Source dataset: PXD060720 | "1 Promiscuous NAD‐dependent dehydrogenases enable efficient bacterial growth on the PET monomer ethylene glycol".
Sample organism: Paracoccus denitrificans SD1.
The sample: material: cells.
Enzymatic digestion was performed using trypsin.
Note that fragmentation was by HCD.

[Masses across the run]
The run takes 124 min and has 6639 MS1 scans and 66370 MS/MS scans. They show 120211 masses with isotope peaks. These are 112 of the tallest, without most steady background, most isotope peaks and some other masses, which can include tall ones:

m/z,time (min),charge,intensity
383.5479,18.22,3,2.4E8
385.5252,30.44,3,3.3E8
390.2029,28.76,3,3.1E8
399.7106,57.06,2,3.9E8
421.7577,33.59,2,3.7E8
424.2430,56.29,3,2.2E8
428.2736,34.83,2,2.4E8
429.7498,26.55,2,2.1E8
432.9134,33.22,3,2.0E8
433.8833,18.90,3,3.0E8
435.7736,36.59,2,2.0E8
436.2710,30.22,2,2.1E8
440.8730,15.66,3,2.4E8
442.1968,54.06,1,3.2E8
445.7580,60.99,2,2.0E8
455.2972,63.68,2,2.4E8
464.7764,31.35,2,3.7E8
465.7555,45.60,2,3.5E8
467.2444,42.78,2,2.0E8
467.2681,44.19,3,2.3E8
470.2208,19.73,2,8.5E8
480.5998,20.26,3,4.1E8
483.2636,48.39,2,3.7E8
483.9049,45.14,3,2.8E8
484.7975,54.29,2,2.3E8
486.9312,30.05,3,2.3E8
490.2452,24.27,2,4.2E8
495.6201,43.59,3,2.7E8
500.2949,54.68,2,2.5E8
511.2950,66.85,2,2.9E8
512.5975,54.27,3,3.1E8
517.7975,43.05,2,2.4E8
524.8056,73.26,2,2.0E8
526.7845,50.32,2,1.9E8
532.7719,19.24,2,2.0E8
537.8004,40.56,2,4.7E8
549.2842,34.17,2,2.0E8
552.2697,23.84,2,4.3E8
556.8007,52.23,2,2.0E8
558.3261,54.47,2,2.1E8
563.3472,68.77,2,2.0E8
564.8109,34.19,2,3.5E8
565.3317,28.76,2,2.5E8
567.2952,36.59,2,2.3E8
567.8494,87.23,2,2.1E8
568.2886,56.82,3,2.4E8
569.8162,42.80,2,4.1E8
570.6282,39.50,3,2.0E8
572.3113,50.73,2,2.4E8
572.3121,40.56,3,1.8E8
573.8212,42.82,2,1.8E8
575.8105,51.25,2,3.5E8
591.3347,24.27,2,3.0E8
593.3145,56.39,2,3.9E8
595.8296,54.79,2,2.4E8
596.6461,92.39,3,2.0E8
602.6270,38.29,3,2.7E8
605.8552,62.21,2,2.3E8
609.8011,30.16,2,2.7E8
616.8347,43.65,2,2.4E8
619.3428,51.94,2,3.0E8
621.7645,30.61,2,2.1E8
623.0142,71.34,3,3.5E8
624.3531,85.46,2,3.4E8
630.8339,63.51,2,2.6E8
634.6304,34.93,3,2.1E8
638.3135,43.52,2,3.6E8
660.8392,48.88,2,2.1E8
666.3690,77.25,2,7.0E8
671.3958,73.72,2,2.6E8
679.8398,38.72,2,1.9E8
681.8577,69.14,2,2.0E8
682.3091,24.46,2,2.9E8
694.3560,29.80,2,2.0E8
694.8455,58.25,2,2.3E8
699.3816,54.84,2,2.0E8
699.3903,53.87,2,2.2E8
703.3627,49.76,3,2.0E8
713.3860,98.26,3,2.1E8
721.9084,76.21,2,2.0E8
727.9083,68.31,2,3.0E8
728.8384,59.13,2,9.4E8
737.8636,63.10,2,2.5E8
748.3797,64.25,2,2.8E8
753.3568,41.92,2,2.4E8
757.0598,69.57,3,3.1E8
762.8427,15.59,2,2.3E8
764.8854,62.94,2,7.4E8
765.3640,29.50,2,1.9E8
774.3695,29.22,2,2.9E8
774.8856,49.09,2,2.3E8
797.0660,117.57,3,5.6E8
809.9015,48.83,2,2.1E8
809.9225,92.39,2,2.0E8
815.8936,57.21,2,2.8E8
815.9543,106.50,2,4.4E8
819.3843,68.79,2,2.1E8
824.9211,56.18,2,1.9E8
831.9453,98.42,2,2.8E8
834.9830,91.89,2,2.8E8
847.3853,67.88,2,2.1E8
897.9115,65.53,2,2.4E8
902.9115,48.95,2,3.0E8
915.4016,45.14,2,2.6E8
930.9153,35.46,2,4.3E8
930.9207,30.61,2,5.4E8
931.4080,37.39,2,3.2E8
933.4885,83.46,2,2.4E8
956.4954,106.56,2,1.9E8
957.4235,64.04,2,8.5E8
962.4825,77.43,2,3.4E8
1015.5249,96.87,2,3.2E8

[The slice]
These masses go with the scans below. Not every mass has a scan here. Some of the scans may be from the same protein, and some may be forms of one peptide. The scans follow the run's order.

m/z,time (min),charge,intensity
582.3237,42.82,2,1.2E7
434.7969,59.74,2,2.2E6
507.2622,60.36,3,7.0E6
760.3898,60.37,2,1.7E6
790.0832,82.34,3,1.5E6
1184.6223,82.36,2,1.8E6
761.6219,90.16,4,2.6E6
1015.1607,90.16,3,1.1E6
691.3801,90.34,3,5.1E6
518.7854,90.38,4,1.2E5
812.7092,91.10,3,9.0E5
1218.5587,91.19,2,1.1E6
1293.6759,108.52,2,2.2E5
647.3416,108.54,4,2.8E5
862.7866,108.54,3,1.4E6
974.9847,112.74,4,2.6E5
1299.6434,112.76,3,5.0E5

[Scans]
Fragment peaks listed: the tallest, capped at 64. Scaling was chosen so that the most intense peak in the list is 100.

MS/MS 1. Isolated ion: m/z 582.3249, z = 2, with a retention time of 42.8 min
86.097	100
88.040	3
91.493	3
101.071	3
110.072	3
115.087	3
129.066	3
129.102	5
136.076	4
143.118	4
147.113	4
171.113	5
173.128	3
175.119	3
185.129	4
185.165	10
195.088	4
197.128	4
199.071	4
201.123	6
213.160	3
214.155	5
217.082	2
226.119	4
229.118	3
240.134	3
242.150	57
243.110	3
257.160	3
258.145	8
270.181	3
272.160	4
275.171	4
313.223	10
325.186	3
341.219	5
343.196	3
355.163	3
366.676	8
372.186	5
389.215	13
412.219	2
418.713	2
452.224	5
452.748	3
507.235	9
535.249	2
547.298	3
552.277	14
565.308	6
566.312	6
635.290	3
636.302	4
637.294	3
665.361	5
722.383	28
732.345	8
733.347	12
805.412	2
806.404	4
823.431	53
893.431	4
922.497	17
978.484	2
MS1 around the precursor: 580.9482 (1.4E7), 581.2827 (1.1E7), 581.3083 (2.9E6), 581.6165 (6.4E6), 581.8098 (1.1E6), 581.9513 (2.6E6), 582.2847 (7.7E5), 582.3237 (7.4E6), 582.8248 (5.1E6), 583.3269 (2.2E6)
Assignment: AGLVTGLYNQK, probability 0.99
From: Twin-arginine translocation pathway signal (Pden_4709, A1BB76)
Fragment annotation: y1 at 147.113, y2 at 275.171, y3 at 389.215, y4 at 552.277, y5 at 665.361, y6 at 722.383, y7 at 823.431, y7^2 at 412.219, y8 at 922.497, b2 at 129.066, b3 at 242.150, b4 at 341.219, y1-H2O at 129.102, y2-H2O at 257.160, y2-NH3 at 258.145, y3-NH3 at 372.186, y4-NH3 at 535.249, y7-H2O at 805.412, y7-NH3 at 806.404, y8-H2O^2 at 452.748, a2 at 101.071, a3 at 214.155, a4 at 313.223, int GL-CO at 143.118, int GL at 171.113, int VT-CO at 173.128, int LV-CO at 185.165, int VT at 201.123, int LV at 213.160, int NQ at 243.110, int GLV at 270.181, int TGL at 272.160, imm L/I at 86.097, imm Y at 136.076
Probable co-eluting peptide: GHSVALLDTDPQGSMGR (3+, m/z 580.95): y1 at 175.119, b2 at 195.088, b5 at 452.224, y5 at 507.235, b6 at 565.308, y6 at 635.290, y7 at 732.345

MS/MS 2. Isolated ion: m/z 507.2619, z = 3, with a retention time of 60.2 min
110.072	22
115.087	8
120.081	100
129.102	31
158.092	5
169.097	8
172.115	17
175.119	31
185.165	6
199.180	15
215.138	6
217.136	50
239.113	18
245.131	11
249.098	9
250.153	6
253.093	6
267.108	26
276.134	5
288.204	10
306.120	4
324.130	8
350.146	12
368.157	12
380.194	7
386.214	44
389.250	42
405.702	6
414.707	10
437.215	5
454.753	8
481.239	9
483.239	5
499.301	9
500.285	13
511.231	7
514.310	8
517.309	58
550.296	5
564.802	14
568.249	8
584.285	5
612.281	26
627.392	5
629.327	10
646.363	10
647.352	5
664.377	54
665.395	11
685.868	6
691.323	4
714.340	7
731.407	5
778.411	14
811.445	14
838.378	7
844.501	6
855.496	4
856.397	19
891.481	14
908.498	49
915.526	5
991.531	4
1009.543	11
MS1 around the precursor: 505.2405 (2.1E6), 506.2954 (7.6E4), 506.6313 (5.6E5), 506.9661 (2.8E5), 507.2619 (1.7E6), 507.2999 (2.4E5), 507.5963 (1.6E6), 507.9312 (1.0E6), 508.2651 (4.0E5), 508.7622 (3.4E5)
Assignment: MIEHTPFFQTIR, probability 0.99
From: Twin-arginine translocation pathway signal (Pden_4709, A1BB76)
Fragment annotation: y1 at 175.119, y2 at 288.204, y3 at 389.250, y4 at 517.309, y5 at 664.377, y6 at 811.445, y7 at 908.498, y7^2 at 454.753, y8 at 1009.543, b2 at 245.131, b4 at 511.231, b5 at 612.281, b7 at 856.397, y1-NH3 at 158.092, y4-H2O at 499.301, y4-NH3 at 500.285, y4-H2O^2 at 250.153, y5-H2O at 646.363, y5-NH3 at 647.352, y8-H2O at 991.531, y9-H2O^2 at 564.802, y10-H2O^2 at 629.327, y11-H2O^2 at 685.868, b6-H2O at 691.323, a2 at 217.136, a4 at 483.239, a5 at 584.285, int TI at 215.138, int HT at 239.113, int EH-H2O at 249.098, int EH at 267.108, int FQ at 276.134, int EHT-H2O at 350.146, int EHT at 368.157, int IEH at 380.194, int IEHT at 481.239, imm H at 110.072, imm F at 120.081

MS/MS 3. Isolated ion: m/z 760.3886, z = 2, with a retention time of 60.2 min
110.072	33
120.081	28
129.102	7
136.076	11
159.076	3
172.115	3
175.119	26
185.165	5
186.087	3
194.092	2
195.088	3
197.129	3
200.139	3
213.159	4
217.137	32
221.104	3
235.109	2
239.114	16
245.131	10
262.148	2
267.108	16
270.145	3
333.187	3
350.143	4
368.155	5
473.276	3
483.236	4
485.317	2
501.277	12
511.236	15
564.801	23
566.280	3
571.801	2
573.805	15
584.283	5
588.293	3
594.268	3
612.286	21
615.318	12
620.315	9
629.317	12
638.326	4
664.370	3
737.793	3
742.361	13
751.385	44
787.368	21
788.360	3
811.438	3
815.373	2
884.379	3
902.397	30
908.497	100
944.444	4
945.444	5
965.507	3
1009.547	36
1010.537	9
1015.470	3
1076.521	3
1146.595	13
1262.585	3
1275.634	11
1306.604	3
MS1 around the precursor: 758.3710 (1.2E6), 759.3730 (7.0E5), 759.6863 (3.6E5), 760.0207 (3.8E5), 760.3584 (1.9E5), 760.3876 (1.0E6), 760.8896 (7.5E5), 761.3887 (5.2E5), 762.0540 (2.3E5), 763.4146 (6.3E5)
The same neutral mass as scan 2, at another charge and at about the same time. Shared peaks include that scan's b2, b4, b5, y1, y5, y6, y7 and y8.
Assignment: MIEHTPFFQTIR, probability 0.99
From: Twin-arginine translocation pathway signal (Pden_4709, A1BB76)
Fragment annotation: y1 at 175.119, y5 at 664.370, y6 at 811.438, y7 at 908.497, y8 at 1009.547, y9 at 1146.595, y9^2 at 573.805, y10 at 1275.634, y10^2 at 638.326, b2 at 245.131, b4 at 511.236, b5 at 612.286, y9-H2O^2 at 564.801, y10-H2O^2 at 629.317, b5-H2O at 594.268, a2 at 217.137, a4 at 483.236, a5 at 584.283, prec-H2O^2 at 751.385, int HT-H2O at 221.104, int HT at 239.114, int EH at 267.108, int EHT-H2O at 350.143, int EHT at 368.155, imm H at 110.072, imm F at 120.081
Probable co-eluting peptide: YPLVDGQGNFGNIDGDNPAASR (3+, m/z 759.69): y2 at 262.148, y3 at 333.187, b4 at 473.276, y5 at 501.277, y6 at 615.318, y8 at 787.368, y9 at 902.397, b9 at 944.444, b12 at 1262.585

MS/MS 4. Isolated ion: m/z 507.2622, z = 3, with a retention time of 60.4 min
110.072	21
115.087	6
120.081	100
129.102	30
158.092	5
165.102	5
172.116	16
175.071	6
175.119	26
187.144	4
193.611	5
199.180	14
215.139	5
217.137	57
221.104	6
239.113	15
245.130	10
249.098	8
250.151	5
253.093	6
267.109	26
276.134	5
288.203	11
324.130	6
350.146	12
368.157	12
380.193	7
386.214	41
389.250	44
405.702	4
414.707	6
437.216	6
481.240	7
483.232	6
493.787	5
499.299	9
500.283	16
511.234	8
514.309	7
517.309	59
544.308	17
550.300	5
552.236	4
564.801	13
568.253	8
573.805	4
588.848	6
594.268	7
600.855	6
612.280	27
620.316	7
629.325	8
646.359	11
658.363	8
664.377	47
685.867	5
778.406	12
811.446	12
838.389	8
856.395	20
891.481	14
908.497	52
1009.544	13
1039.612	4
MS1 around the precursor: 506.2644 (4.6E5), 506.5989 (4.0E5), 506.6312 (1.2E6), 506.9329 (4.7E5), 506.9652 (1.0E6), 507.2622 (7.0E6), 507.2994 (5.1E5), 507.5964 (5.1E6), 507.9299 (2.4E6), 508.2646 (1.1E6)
The same precursor as scan 2 and at about the same time. Recurring here: that scan's y1, y2, y3, y4, y5, y6, y7 and y8.
Assignment: MIEHTPFFQTIR, probability 0.99
From: Twin-arginine translocation pathway signal (Pden_4709, A1BB76)
Fragment annotation: y1 at 175.119, y2 at 288.203, y3 at 389.250, y4 at 517.309, y5 at 664.377, y6 at 811.446, y7 at 908.497, y8 at 1009.544, y9^2 at 573.805, b2 at 245.130, b4 at 511.234, b5 at 612.280, b7 at 856.395, y1-NH3 at 158.092, y4-H2O at 499.299, y4-NH3 at 500.283, y4-H2O^2 at 250.151, y9-H2O^2 at 564.801, y10-H2O^2 at 629.325, y11-H2O^2 at 685.867, b5-H2O at 594.268, b7-H2O at 838.389, a2 at 217.137, int TI-CO at 187.144, int TI at 215.139, int HT-H2O at 221.104, int HT at 239.113, int EH-H2O at 249.098, int EH at 267.109, int FQ at 276.134, int EHT-H2O at 350.146, int EHT at 368.157, int IEH at 380.193, int IEHT at 481.240, int HTPF at 483.232, imm H at 110.072, imm F at 120.081

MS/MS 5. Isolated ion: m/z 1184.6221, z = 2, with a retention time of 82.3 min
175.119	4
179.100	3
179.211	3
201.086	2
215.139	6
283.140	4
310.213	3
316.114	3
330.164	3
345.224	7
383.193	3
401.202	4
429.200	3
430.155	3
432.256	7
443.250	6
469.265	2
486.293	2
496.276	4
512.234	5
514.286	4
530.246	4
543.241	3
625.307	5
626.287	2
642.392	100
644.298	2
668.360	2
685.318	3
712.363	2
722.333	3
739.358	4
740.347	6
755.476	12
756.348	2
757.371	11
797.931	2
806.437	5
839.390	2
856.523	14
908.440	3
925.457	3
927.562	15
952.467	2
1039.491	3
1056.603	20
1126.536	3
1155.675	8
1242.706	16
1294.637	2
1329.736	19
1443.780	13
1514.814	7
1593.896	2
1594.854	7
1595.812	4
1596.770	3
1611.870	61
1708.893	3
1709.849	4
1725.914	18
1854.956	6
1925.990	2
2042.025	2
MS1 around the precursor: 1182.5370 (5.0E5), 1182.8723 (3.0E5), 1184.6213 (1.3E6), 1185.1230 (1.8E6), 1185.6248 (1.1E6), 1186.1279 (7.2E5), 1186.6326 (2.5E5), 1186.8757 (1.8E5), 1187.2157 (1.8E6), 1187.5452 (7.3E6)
Assignment: LTLDAENPANSSVEATIPLSGLR, probability 0.99
From: YceI family protein (Pden_0892, A1B0F9)
Fragment annotation: y1 at 175.119, y3 at 345.224, y4 at 432.256, y6 at 642.392, y7 at 755.476, y8 at 856.523, y9 at 927.562, y10 at 1056.603, y11 at 1155.675, y12 at 1242.706, y13 at 1329.736, y14 at 1443.780, y15 at 1514.814, y16 at 1611.870, y16^2 at 806.437, y17 at 1725.914, y18 at 1854.956, y19 at 1925.990, b2 at 215.139, b4 at 443.250, b5 at 514.286, b7 at 757.371, b9 at 925.457, b11 at 1126.536, y16-NH3 at 1594.854, y16-NH3^2 at 797.931, y17-NH3 at 1708.893, b3-H2O at 310.213, b5-H2O at 496.276, b7-H2O at 739.358, b7-NH3 at 740.347, b9-NH3 at 908.440, b13-H2O at 1294.637, a5 at 486.293, int AE at 201.086, int NPA at 283.140, int DAE at 316.114, int TLD at 330.164, int TLDA at 401.202, int LDAE at 429.200, int DAEN at 430.155

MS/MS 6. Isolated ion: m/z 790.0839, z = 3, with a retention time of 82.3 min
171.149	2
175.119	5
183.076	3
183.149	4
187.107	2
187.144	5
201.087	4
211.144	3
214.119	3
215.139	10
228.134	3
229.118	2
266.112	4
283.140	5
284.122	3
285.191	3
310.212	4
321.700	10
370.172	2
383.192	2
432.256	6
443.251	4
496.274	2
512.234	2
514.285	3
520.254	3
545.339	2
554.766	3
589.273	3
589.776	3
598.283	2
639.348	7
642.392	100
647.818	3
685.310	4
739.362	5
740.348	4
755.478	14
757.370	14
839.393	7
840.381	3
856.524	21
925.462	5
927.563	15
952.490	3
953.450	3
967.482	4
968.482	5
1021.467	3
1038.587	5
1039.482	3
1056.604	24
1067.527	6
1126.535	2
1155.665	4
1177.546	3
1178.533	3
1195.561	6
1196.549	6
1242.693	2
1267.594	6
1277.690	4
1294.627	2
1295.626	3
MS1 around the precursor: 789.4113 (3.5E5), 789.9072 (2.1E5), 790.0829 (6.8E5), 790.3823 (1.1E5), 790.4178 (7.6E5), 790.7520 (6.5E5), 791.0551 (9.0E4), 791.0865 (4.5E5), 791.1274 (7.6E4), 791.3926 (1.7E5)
The same neutral mass as scan 5, in a different charge state and at about the same time. Shared peaks include scan 5's y4, y6, y7, y8, y9, y10, y11 and y12.
Assignment: LTLDAENPANSSVEATIPLSGLR, probability 0.99
From: YceI family protein (Pden_0892, A1B0F9)
Fragment annotation: y1 at 175.119, y4 at 432.256, y5 at 545.339, y6 at 642.392, y6^2 at 321.700, y7 at 755.478, y8 at 856.524, y9 at 927.563, y10 at 1056.604, y11 at 1155.665, y12 at 1242.693, b2 at 215.139, b4 at 443.251, b5 at 514.285, b7 at 757.370, b9 at 925.462, b11 at 1126.535, y10-H2O at 1038.587, b3-H2O at 310.212, b5-H2O at 496.274, b7-H2O at 739.362, b7-NH3 at 740.348, b12-H2O at 1195.561, b12-NH3 at 1196.549, b13-H2O at 1294.627, a2 at 187.144, int AE-H2O at 183.076, int IP-CO at 183.149, int SV at 187.107, int AE at 201.087, int IP at 211.144, int LD at 229.118, int NPA at 283.140, int PANS at 370.172, b13-H2O M+1 at 1295.626

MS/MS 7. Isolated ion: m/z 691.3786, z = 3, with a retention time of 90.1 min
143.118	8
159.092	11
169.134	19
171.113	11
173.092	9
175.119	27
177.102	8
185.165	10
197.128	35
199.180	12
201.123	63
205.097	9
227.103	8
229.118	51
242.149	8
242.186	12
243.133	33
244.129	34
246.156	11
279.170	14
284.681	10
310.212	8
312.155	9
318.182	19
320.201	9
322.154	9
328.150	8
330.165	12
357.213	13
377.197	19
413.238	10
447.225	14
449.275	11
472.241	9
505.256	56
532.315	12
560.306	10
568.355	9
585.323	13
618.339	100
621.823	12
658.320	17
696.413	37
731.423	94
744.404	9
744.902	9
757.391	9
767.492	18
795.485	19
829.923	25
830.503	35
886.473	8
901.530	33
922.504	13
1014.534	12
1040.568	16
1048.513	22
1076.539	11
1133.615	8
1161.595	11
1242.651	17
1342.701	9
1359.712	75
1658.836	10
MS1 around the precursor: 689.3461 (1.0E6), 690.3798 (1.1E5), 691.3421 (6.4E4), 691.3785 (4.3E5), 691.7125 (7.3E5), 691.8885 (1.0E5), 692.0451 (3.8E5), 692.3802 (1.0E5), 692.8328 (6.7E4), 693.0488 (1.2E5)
Assignment: VETAALKPETMAVLIQMAR, probability 0.99
From: Twin-arginine translocation pathway signal (Pden_4709, A1BB76)
Fragment annotation: y1 at 175.119, y2 at 246.156, y3 at 377.197, y4 at 505.256, y5 at 618.339, y6 at 731.423, y8 at 901.530, y10 at 1133.615, y12 at 1359.712, y13^2 at 744.404, y17^2 at 922.504, b2 at 229.118, b3 at 330.165, b5 at 472.241, b6 at 585.323, b7^2 at 357.213, b10 at 1040.568, b12 at 1242.651, b12^2 at 621.823, b3-H2O at 312.155, a2 at 201.123, int AV-CO at 143.118, int AV at 171.113, int TA at 173.092, int PE at 227.103, int IQ at 242.149, int LK at 242.186, int TAA at 244.129, int PET at 328.150, y13^2 M+1 at 744.902

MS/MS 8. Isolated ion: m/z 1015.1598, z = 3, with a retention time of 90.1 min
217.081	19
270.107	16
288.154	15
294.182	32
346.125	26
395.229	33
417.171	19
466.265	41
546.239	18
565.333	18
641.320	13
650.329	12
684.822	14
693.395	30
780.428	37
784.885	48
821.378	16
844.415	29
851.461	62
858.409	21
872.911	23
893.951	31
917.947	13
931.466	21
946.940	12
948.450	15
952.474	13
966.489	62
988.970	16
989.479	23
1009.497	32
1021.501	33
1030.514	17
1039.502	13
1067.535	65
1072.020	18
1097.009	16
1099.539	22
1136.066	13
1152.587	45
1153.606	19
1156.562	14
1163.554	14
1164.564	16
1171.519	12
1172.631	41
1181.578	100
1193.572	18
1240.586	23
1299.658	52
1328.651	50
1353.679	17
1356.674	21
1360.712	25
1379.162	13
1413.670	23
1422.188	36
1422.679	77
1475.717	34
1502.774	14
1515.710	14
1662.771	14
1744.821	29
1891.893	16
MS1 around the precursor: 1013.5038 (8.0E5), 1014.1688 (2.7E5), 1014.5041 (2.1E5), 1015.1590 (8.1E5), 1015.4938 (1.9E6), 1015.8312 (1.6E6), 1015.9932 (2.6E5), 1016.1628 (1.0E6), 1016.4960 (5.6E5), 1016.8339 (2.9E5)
Assignment: TVSEELDKHLFGPDFFNTDASGAVATFK, probability 0.99
From: YceI family protein (Pden_0892, A1B0F9)
Fragment annotation: y2 at 294.182, y3 at 395.229, y4 at 466.265, y5 at 565.333, y7 at 693.395, y8 at 780.428, y9 at 851.461, y10 at 966.489, y11 at 1067.535, y12 at 1181.578, y13 at 1328.651, y14 at 1475.717, y17 at 1744.821, y17^2 at 872.911, y18 at 1891.893, y26^2 at 1422.188, y26^3 at 948.450, b3 at 288.154, b5 at 546.239, b9 at 1039.502, b10 at 1152.587, b11 at 1299.658, b11^2 at 650.329, b12 at 1356.674, b14^2 at 784.885, b15^2 at 858.409, b17^2 at 988.970, b19^2 at 1097.009, y12-H2O at 1163.554, y12-NH3 at 1164.564, y26-NH3^2 at 1413.670, b6-H2O at 641.320, b9-H2O at 1021.501, prec-NH3^3 at 1009.497, int SE at 217.081, int GPD at 270.107, int SEE at 346.125, b17^2 M+1 at 989.479, y26^2 M+1 at 1422.679

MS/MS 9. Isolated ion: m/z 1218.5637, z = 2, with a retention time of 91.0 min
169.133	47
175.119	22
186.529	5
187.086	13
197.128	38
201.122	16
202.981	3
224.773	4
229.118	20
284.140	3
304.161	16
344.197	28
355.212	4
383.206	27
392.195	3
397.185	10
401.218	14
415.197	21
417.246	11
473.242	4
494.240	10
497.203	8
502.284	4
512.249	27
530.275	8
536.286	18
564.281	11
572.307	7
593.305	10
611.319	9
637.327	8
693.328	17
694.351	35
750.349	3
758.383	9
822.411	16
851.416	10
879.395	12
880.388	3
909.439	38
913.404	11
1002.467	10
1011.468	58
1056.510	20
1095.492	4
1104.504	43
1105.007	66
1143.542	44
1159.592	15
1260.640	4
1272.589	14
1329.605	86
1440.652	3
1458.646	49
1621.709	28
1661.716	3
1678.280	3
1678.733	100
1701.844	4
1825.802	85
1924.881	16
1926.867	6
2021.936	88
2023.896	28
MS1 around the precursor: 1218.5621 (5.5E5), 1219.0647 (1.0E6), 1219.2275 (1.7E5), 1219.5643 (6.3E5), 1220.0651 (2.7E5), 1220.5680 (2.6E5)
Assignment: EVWPVFGYEGESFSQGGYIER, probability 0.99
From: Twin-arginine translocation pathway signal (Pden_4709, A1BB76)
Fragment annotation: y1 at 175.119, y2 at 304.161, y3 at 417.246, y5 at 637.327, y6 at 694.351, y7 at 822.411, y8 at 909.439, y9 at 1056.510, y10 at 1143.542, y11 at 1272.589, y12 at 1329.605, y13 at 1458.646, y14 at 1621.709, y15 at 1678.733, y16 at 1825.802, y16^2 at 913.404, y17 at 1924.881, y18 at 2021.936, y18^2 at 1011.468, y19^2 at 1104.504, b2 at 229.118, b3 at 415.197, b4 at 512.249, b5 at 611.319, b6 at 758.383, y15-NH3 at 1661.716, y18-H2O^2 at 1002.467, y19-H2O^2 at 1095.492, b3-H2O at 397.185, b4-H2O at 494.240, b5-H2O at 593.305, a2 at 201.122, int PV-CO at 169.133, int PV at 197.128, int WP at 284.140, int PVF at 344.197, int VWP at 383.206, int PVFG at 401.218, int FGYE at 497.203, int WPVF at 530.275, int PVFGY at 564.281, int PVFGYE at 693.328, y19^2 M+1 at 1105.007

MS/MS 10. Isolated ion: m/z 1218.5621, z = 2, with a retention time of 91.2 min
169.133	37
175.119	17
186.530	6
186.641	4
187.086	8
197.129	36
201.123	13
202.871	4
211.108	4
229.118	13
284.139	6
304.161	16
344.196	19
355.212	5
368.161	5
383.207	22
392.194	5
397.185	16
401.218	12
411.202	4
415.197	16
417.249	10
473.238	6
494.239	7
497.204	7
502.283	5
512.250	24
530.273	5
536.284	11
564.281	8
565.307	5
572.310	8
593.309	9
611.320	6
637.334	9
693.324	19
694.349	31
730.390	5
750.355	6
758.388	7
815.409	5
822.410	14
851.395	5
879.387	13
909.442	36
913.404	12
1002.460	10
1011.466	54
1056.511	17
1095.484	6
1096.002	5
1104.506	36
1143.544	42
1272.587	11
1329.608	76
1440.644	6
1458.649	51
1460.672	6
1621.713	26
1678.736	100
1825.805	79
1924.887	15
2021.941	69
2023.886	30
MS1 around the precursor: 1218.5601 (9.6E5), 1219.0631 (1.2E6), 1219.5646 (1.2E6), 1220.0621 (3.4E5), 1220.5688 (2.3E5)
Same precursor as scan 9 and at about the same time. Shared peaks include that scan's y14, y15, y16, y16^2, y17, y18, y18^2 and y19^2.
Assignment: EVWPVFGYEGESFSQGGYIER, probability 0.99
From: Twin-arginine translocation pathway signal (Pden_4709, A1BB76)
Fragment annotation: y1 at 175.119, y2 at 304.161, y3 at 417.249, y5 at 637.334, y6 at 694.349, y7 at 822.410, y8 at 909.442, y9 at 1056.511, y10 at 1143.544, y11 at 1272.587, y12 at 1329.608, y13 at 1458.649, y14 at 1621.713, y15 at 1678.736, y16 at 1825.805, y16^2 at 913.404, y17 at 1924.887, y18 at 2021.941, y18^2 at 1011.466, y19^2 at 1104.506, b2 at 229.118, b3 at 415.197, b4 at 512.250, b5 at 611.320, b6 at 758.388, b7 at 815.409, y13-H2O at 1440.644, y18-H2O^2 at 1002.460, y19-NH3^2 at 1096.002, b2-H2O at 211.108, b3-H2O at 397.185, b4-H2O at 494.239, b5-H2O at 593.309, a2 at 201.123, a6 at 730.390, int PV-CO at 169.133, int PV at 197.129, int WP at 284.139, int PVF at 344.196, int FGY at 368.161, int VWP at 383.207, int PVFG at 401.218, int FGYE at 497.204, int WPVF at 530.273, int PVFGY at 564.281, int PVFGYE at 693.324

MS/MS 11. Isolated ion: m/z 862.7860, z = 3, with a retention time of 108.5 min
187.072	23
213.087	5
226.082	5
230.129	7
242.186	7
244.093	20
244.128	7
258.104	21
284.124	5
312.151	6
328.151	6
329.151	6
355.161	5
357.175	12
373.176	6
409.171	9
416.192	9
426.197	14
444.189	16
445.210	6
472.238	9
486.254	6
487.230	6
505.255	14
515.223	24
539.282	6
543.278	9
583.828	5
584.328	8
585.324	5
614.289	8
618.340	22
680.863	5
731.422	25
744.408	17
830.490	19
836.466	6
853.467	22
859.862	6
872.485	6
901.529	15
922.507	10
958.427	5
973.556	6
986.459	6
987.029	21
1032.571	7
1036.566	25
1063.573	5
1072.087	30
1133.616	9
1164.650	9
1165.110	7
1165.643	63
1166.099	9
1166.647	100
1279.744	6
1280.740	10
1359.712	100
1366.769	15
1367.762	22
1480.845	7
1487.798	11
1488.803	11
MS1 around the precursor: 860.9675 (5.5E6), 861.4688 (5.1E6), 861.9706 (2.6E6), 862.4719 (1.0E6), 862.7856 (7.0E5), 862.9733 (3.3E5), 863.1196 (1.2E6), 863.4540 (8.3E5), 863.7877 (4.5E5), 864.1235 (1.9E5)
Against scan 7, the neutral mass is about 514.22 Da heavier. Recurring here: scan 7's y4, y5, y6, y8, y10, y12, y13^2 and y17^2. Moved by the same mass: that scan's b5 to 986.459 (b10 here).
Assignment: DAAWAVETAALKPETMAVLIQMAR, probability 0.99
From: Twin-arginine translocation pathway signal (Pden_4709, A1BB76)
Fragment annotation: y4 at 505.255, y5 at 618.340, y6 at 731.422, y7 at 830.490, y8 at 901.529, y9 at 1032.571, y10 at 1133.616, y12 at 1359.712, y13 at 1487.798, y13^2 at 744.408, y15^2 at 836.466, y17^2 at 922.507, y18^2 at 987.029, y19^2 at 1036.566, y20^2 at 1072.087, y21^2 at 1165.110, b2 at 187.072, b3 at 258.104, b4 at 444.189, b5 at 515.223, b6 at 614.289, b10 at 986.459, y20-NH3^2 at 1063.573, a4 at 416.192, a5 at 487.230, int LK at 242.186, int TAA at 244.128, int PET at 328.151, y13 M+1 at 1488.803

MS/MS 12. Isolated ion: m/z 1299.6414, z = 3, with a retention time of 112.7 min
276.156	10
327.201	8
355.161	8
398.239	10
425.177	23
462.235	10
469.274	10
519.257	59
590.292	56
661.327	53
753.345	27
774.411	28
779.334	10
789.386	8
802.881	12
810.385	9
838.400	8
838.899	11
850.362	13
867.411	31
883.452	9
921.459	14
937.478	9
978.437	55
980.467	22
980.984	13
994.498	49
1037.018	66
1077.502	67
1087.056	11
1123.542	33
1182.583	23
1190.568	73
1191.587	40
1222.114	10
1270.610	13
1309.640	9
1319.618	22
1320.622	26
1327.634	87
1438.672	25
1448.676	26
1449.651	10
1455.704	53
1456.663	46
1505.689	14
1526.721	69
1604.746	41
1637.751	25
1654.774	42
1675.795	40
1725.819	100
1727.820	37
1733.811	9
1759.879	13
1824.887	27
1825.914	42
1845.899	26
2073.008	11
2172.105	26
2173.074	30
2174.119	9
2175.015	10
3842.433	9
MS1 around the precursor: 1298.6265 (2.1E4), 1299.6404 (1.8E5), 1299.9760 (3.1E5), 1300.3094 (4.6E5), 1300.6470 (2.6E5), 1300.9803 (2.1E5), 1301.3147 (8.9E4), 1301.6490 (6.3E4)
Assignment: AHDTPEQAQVIEEGVAGLNLVAQAQGFEGYLAAGWEK, probability 0.99
From: Twin-arginine translocation pathway signal (Pden_4709, A1BB76)
Fragment annotation: y2 at 276.156, y3 at 462.235, y4 at 519.257, y5 at 590.292, y6 at 661.327, y7 at 774.411, y8 at 937.478, y9 at 994.498, y10 at 1123.542, y11 at 1270.610, y12 at 1327.634, y13 at 1455.704, y14 at 1526.721, y15 at 1654.774, y16 at 1725.819, y17 at 1824.887, b4 at 425.177, b7 at 779.334, b8 at 850.362, b9 at 978.437, b10 at 1077.502, b11 at 1190.568, b12 at 1319.618, b13 at 1448.676, b14 at 1505.689, b14^2 at 753.345, b15 at 1604.746, b15^2 at 802.881, b16 at 1675.795, b16^2 at 838.400, b18 at 1845.899, b19^2 at 980.467, b20 at 2073.008, b20^2 at 1037.018, b21 at 2172.105, y12-H2O at 1309.640, y13-NH3 at 1438.672, y15-NH3 at 1637.751, int NLV at 327.201, int PEQ at 355.161, int GLNL at 398.239, b16^2 M+1 at 838.899, b12 M+1 at 1320.622

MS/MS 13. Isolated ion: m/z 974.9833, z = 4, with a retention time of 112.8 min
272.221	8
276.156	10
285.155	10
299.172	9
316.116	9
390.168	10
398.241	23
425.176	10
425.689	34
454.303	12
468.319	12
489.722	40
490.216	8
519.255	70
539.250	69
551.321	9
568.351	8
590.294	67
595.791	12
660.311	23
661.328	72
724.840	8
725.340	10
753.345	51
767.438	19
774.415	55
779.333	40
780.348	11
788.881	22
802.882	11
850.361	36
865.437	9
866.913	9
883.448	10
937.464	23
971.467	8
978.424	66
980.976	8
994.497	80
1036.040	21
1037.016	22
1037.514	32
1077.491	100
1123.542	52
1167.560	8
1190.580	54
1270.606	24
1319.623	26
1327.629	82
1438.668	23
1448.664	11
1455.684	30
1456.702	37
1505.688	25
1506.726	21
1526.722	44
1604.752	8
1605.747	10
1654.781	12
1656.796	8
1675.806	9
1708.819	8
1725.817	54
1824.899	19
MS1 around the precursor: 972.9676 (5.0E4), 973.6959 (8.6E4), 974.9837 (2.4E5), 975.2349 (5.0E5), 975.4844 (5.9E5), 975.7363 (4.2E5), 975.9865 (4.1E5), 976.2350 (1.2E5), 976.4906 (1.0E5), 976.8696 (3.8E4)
The same neutral mass as scan 12, in a different charge state and at about the same time. The peaks in common include that scan's y10, y11, y12, y13, y14, y15, y16 and y17.
Assignment: AHDTPEQAQVIEEGVAGLNLVAQAQGFEGYLAAGWEK, probability 0.99
From: Twin-arginine translocation pathway signal (Pden_4709, A1BB76)
Fragment annotation: y2 at 276.156, y4 at 519.255, y5 at 590.294, y6 at 661.328, y7 at 774.415, y8 at 937.464, y9 at 994.497, y10 at 1123.542, y11 at 1270.606, y12 at 1327.629, y13 at 1455.684, y14 at 1526.722, y15 at 1654.781, y16 at 1725.817, y17 at 1824.899, b4 at 425.176, b7 at 779.333, b7^2 at 390.168, b8 at 850.361, b8^2 at 425.689, b9 at 978.424, b9^2 at 489.722, b10 at 1077.491, b10^2 at 539.250, b11 at 1190.580, b11^2 at 595.791, b12 at 1319.623, b12^2 at 660.311, b13 at 1448.664, b13^2 at 724.840, b14 at 1505.688, b14^2 at 753.345, b15 at 1604.752, b15^2 at 802.882, b16 at 1675.806, b17^2 at 866.913, b20^2 at 1037.016, y13-NH3 at 1438.668, b19-H2O^2 at 971.467, int GLN at 285.155, int AQV at 299.172, int EEG at 316.116, int GLNL at 398.241, b13^2 M+1 at 725.340, b20^2 M+1 at 1037.514, b15 M+1 at 1605.747

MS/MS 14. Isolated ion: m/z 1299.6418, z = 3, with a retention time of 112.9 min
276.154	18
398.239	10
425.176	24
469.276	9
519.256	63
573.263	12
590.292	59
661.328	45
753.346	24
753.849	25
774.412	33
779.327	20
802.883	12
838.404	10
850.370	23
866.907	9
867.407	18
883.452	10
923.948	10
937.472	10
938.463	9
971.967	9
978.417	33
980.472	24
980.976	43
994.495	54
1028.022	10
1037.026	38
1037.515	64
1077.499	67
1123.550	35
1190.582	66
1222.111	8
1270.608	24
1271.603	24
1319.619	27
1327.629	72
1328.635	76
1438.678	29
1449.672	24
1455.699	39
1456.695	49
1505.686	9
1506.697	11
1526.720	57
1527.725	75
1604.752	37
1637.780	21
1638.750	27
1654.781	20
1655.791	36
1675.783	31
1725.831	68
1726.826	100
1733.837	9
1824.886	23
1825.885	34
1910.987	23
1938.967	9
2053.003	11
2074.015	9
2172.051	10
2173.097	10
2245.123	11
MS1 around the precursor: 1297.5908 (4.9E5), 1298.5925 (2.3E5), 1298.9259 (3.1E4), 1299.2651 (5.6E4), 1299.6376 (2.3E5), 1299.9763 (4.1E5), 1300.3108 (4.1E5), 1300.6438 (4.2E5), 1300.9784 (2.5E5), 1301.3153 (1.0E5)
The same neutral mass as scan 13, at another charge and at about the same time. Shared peaks include scan 13's y10, y11, y12, y13, y14, y15, y16 and y17.
Assignment: AHDTPEQAQVIEEGVAGLNLVAQAQGFEGYLAAGWEK, probability 0.99
From: Twin-arginine translocation pathway signal (Pden_4709, A1BB76)
Fragment annotation: y2 at 276.154, y4 at 519.256, y5 at 590.292, y6 at 661.328, y7 at 774.412, y8 at 937.472, y9 at 994.495, y10 at 1123.550, y11 at 1270.608, y12 at 1327.629, y13 at 1455.699, y14 at 1526.720, y15 at 1654.781, y16 at 1725.831, y17 at 1824.886, b4 at 425.176, b7 at 779.327, b8 at 850.370, b9 at 978.417, b10 at 1077.499, b11 at 1190.582, b12 at 1319.619, b14 at 1505.686, b14^2 at 753.346, b15 at 1604.752, b15^2 at 802.883, b16 at 1675.783, b16^2 at 838.404, b17^2 at 866.907, b19^2 at 980.472, b20^2 at 1037.026, y5-NH3 at 573.263, y13-NH3 at 1438.678, y15-NH3 at 1637.780, b19-NH3^2 at 971.967, b20-H2O^2 at 1028.022, int GLNL at 398.239, b14^2 M+1 at 753.849, b17^2 M+1 at 867.407, b19^2 M+1 at 980.976, y11 M+1 at 1271.603, y12 M+1 at 1328.635, y13 M+1 at 1456.695, b14 M+1 at 1506.697, y14 M+1 at 1527.725, y15 M+1 at 1655.791, y16 M+1 at 1726.826, y17 M+1 at 1825.885

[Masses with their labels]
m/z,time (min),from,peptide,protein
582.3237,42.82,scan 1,AGLVTGLYNQK,Twin-arginine translocation pathway signal (A1BB76)
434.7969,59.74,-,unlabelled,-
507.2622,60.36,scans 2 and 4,MIEHTPFFQTIR,Twin-arginine translocation pathway signal (A1BB76)
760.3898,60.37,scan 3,MIEHTPFFQTIR,Twin-arginine translocation pathway signal (A1BB76)
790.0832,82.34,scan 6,LTLDAENPANSSVEATIPLSGLR,YceI family protein (A1B0F9)
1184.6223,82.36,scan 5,LTLDAENPANSSVEATIPLSGLR,YceI family protein (A1B0F9)
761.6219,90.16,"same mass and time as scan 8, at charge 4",TVSEELDKHLFGPDFFNTDASGAVATFK,YceI family protein (A1B0F9)
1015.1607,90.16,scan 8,TVSEELDKHLFGPDFFNTDASGAVATFK,YceI family protein (A1B0F9)
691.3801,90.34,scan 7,VETAALKPETMAVLIQMAR,Twin-arginine translocation pathway signal (A1BB76)
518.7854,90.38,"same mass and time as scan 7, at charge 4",VETAALKPETMAVLIQMAR,Twin-arginine translocation pathway signal (A1BB76)
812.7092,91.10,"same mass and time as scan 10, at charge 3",EVWPVFGYEGESFSQGGYIER,Twin-arginine translocation pathway signal (A1BB76)
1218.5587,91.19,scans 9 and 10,EVWPVFGYEGESFSQGGYIER,Twin-arginine translocation pathway signal (A1BB76)
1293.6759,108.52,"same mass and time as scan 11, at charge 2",DAAWAVETAALKPETMAVLIQMAR,Twin-arginine translocation pathway signal (A1BB76)
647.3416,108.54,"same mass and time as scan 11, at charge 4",DAAWAVETAALKPETMAVLIQMAR,Twin-arginine translocation pathway signal (A1BB76)
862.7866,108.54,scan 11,DAAWAVETAALKPETMAVLIQMAR,Twin-arginine translocation pathway signal (A1BB76)
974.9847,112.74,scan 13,AHDTPEQAQVIEEGVAGLNLVAQAQGFEGYLAAGWEK,Twin-arginine translocation pathway signal (A1BB76)
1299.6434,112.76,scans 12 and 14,AHDTPEQAQVIEEGVAGLNLVAQAQGFEGYLAAGWEK,Twin-arginine translocation pathway signal (A1BB76)

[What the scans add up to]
- Scans 1, 2, 3, 4, 7, 9, 10, 11, 12, 13 and 14: 6 peptides of Twin-arginine translocation pathway signal (Pden_4709, A1BB76). These scans cover residues 43-66, 85-121 and 129-172 of its 180 residues.
- Scans 5, 6 and 8: 2 peptides of YceI family protein (Pden_0892, A1B0F9). These scans cover residues 58-108 of its 193 residues.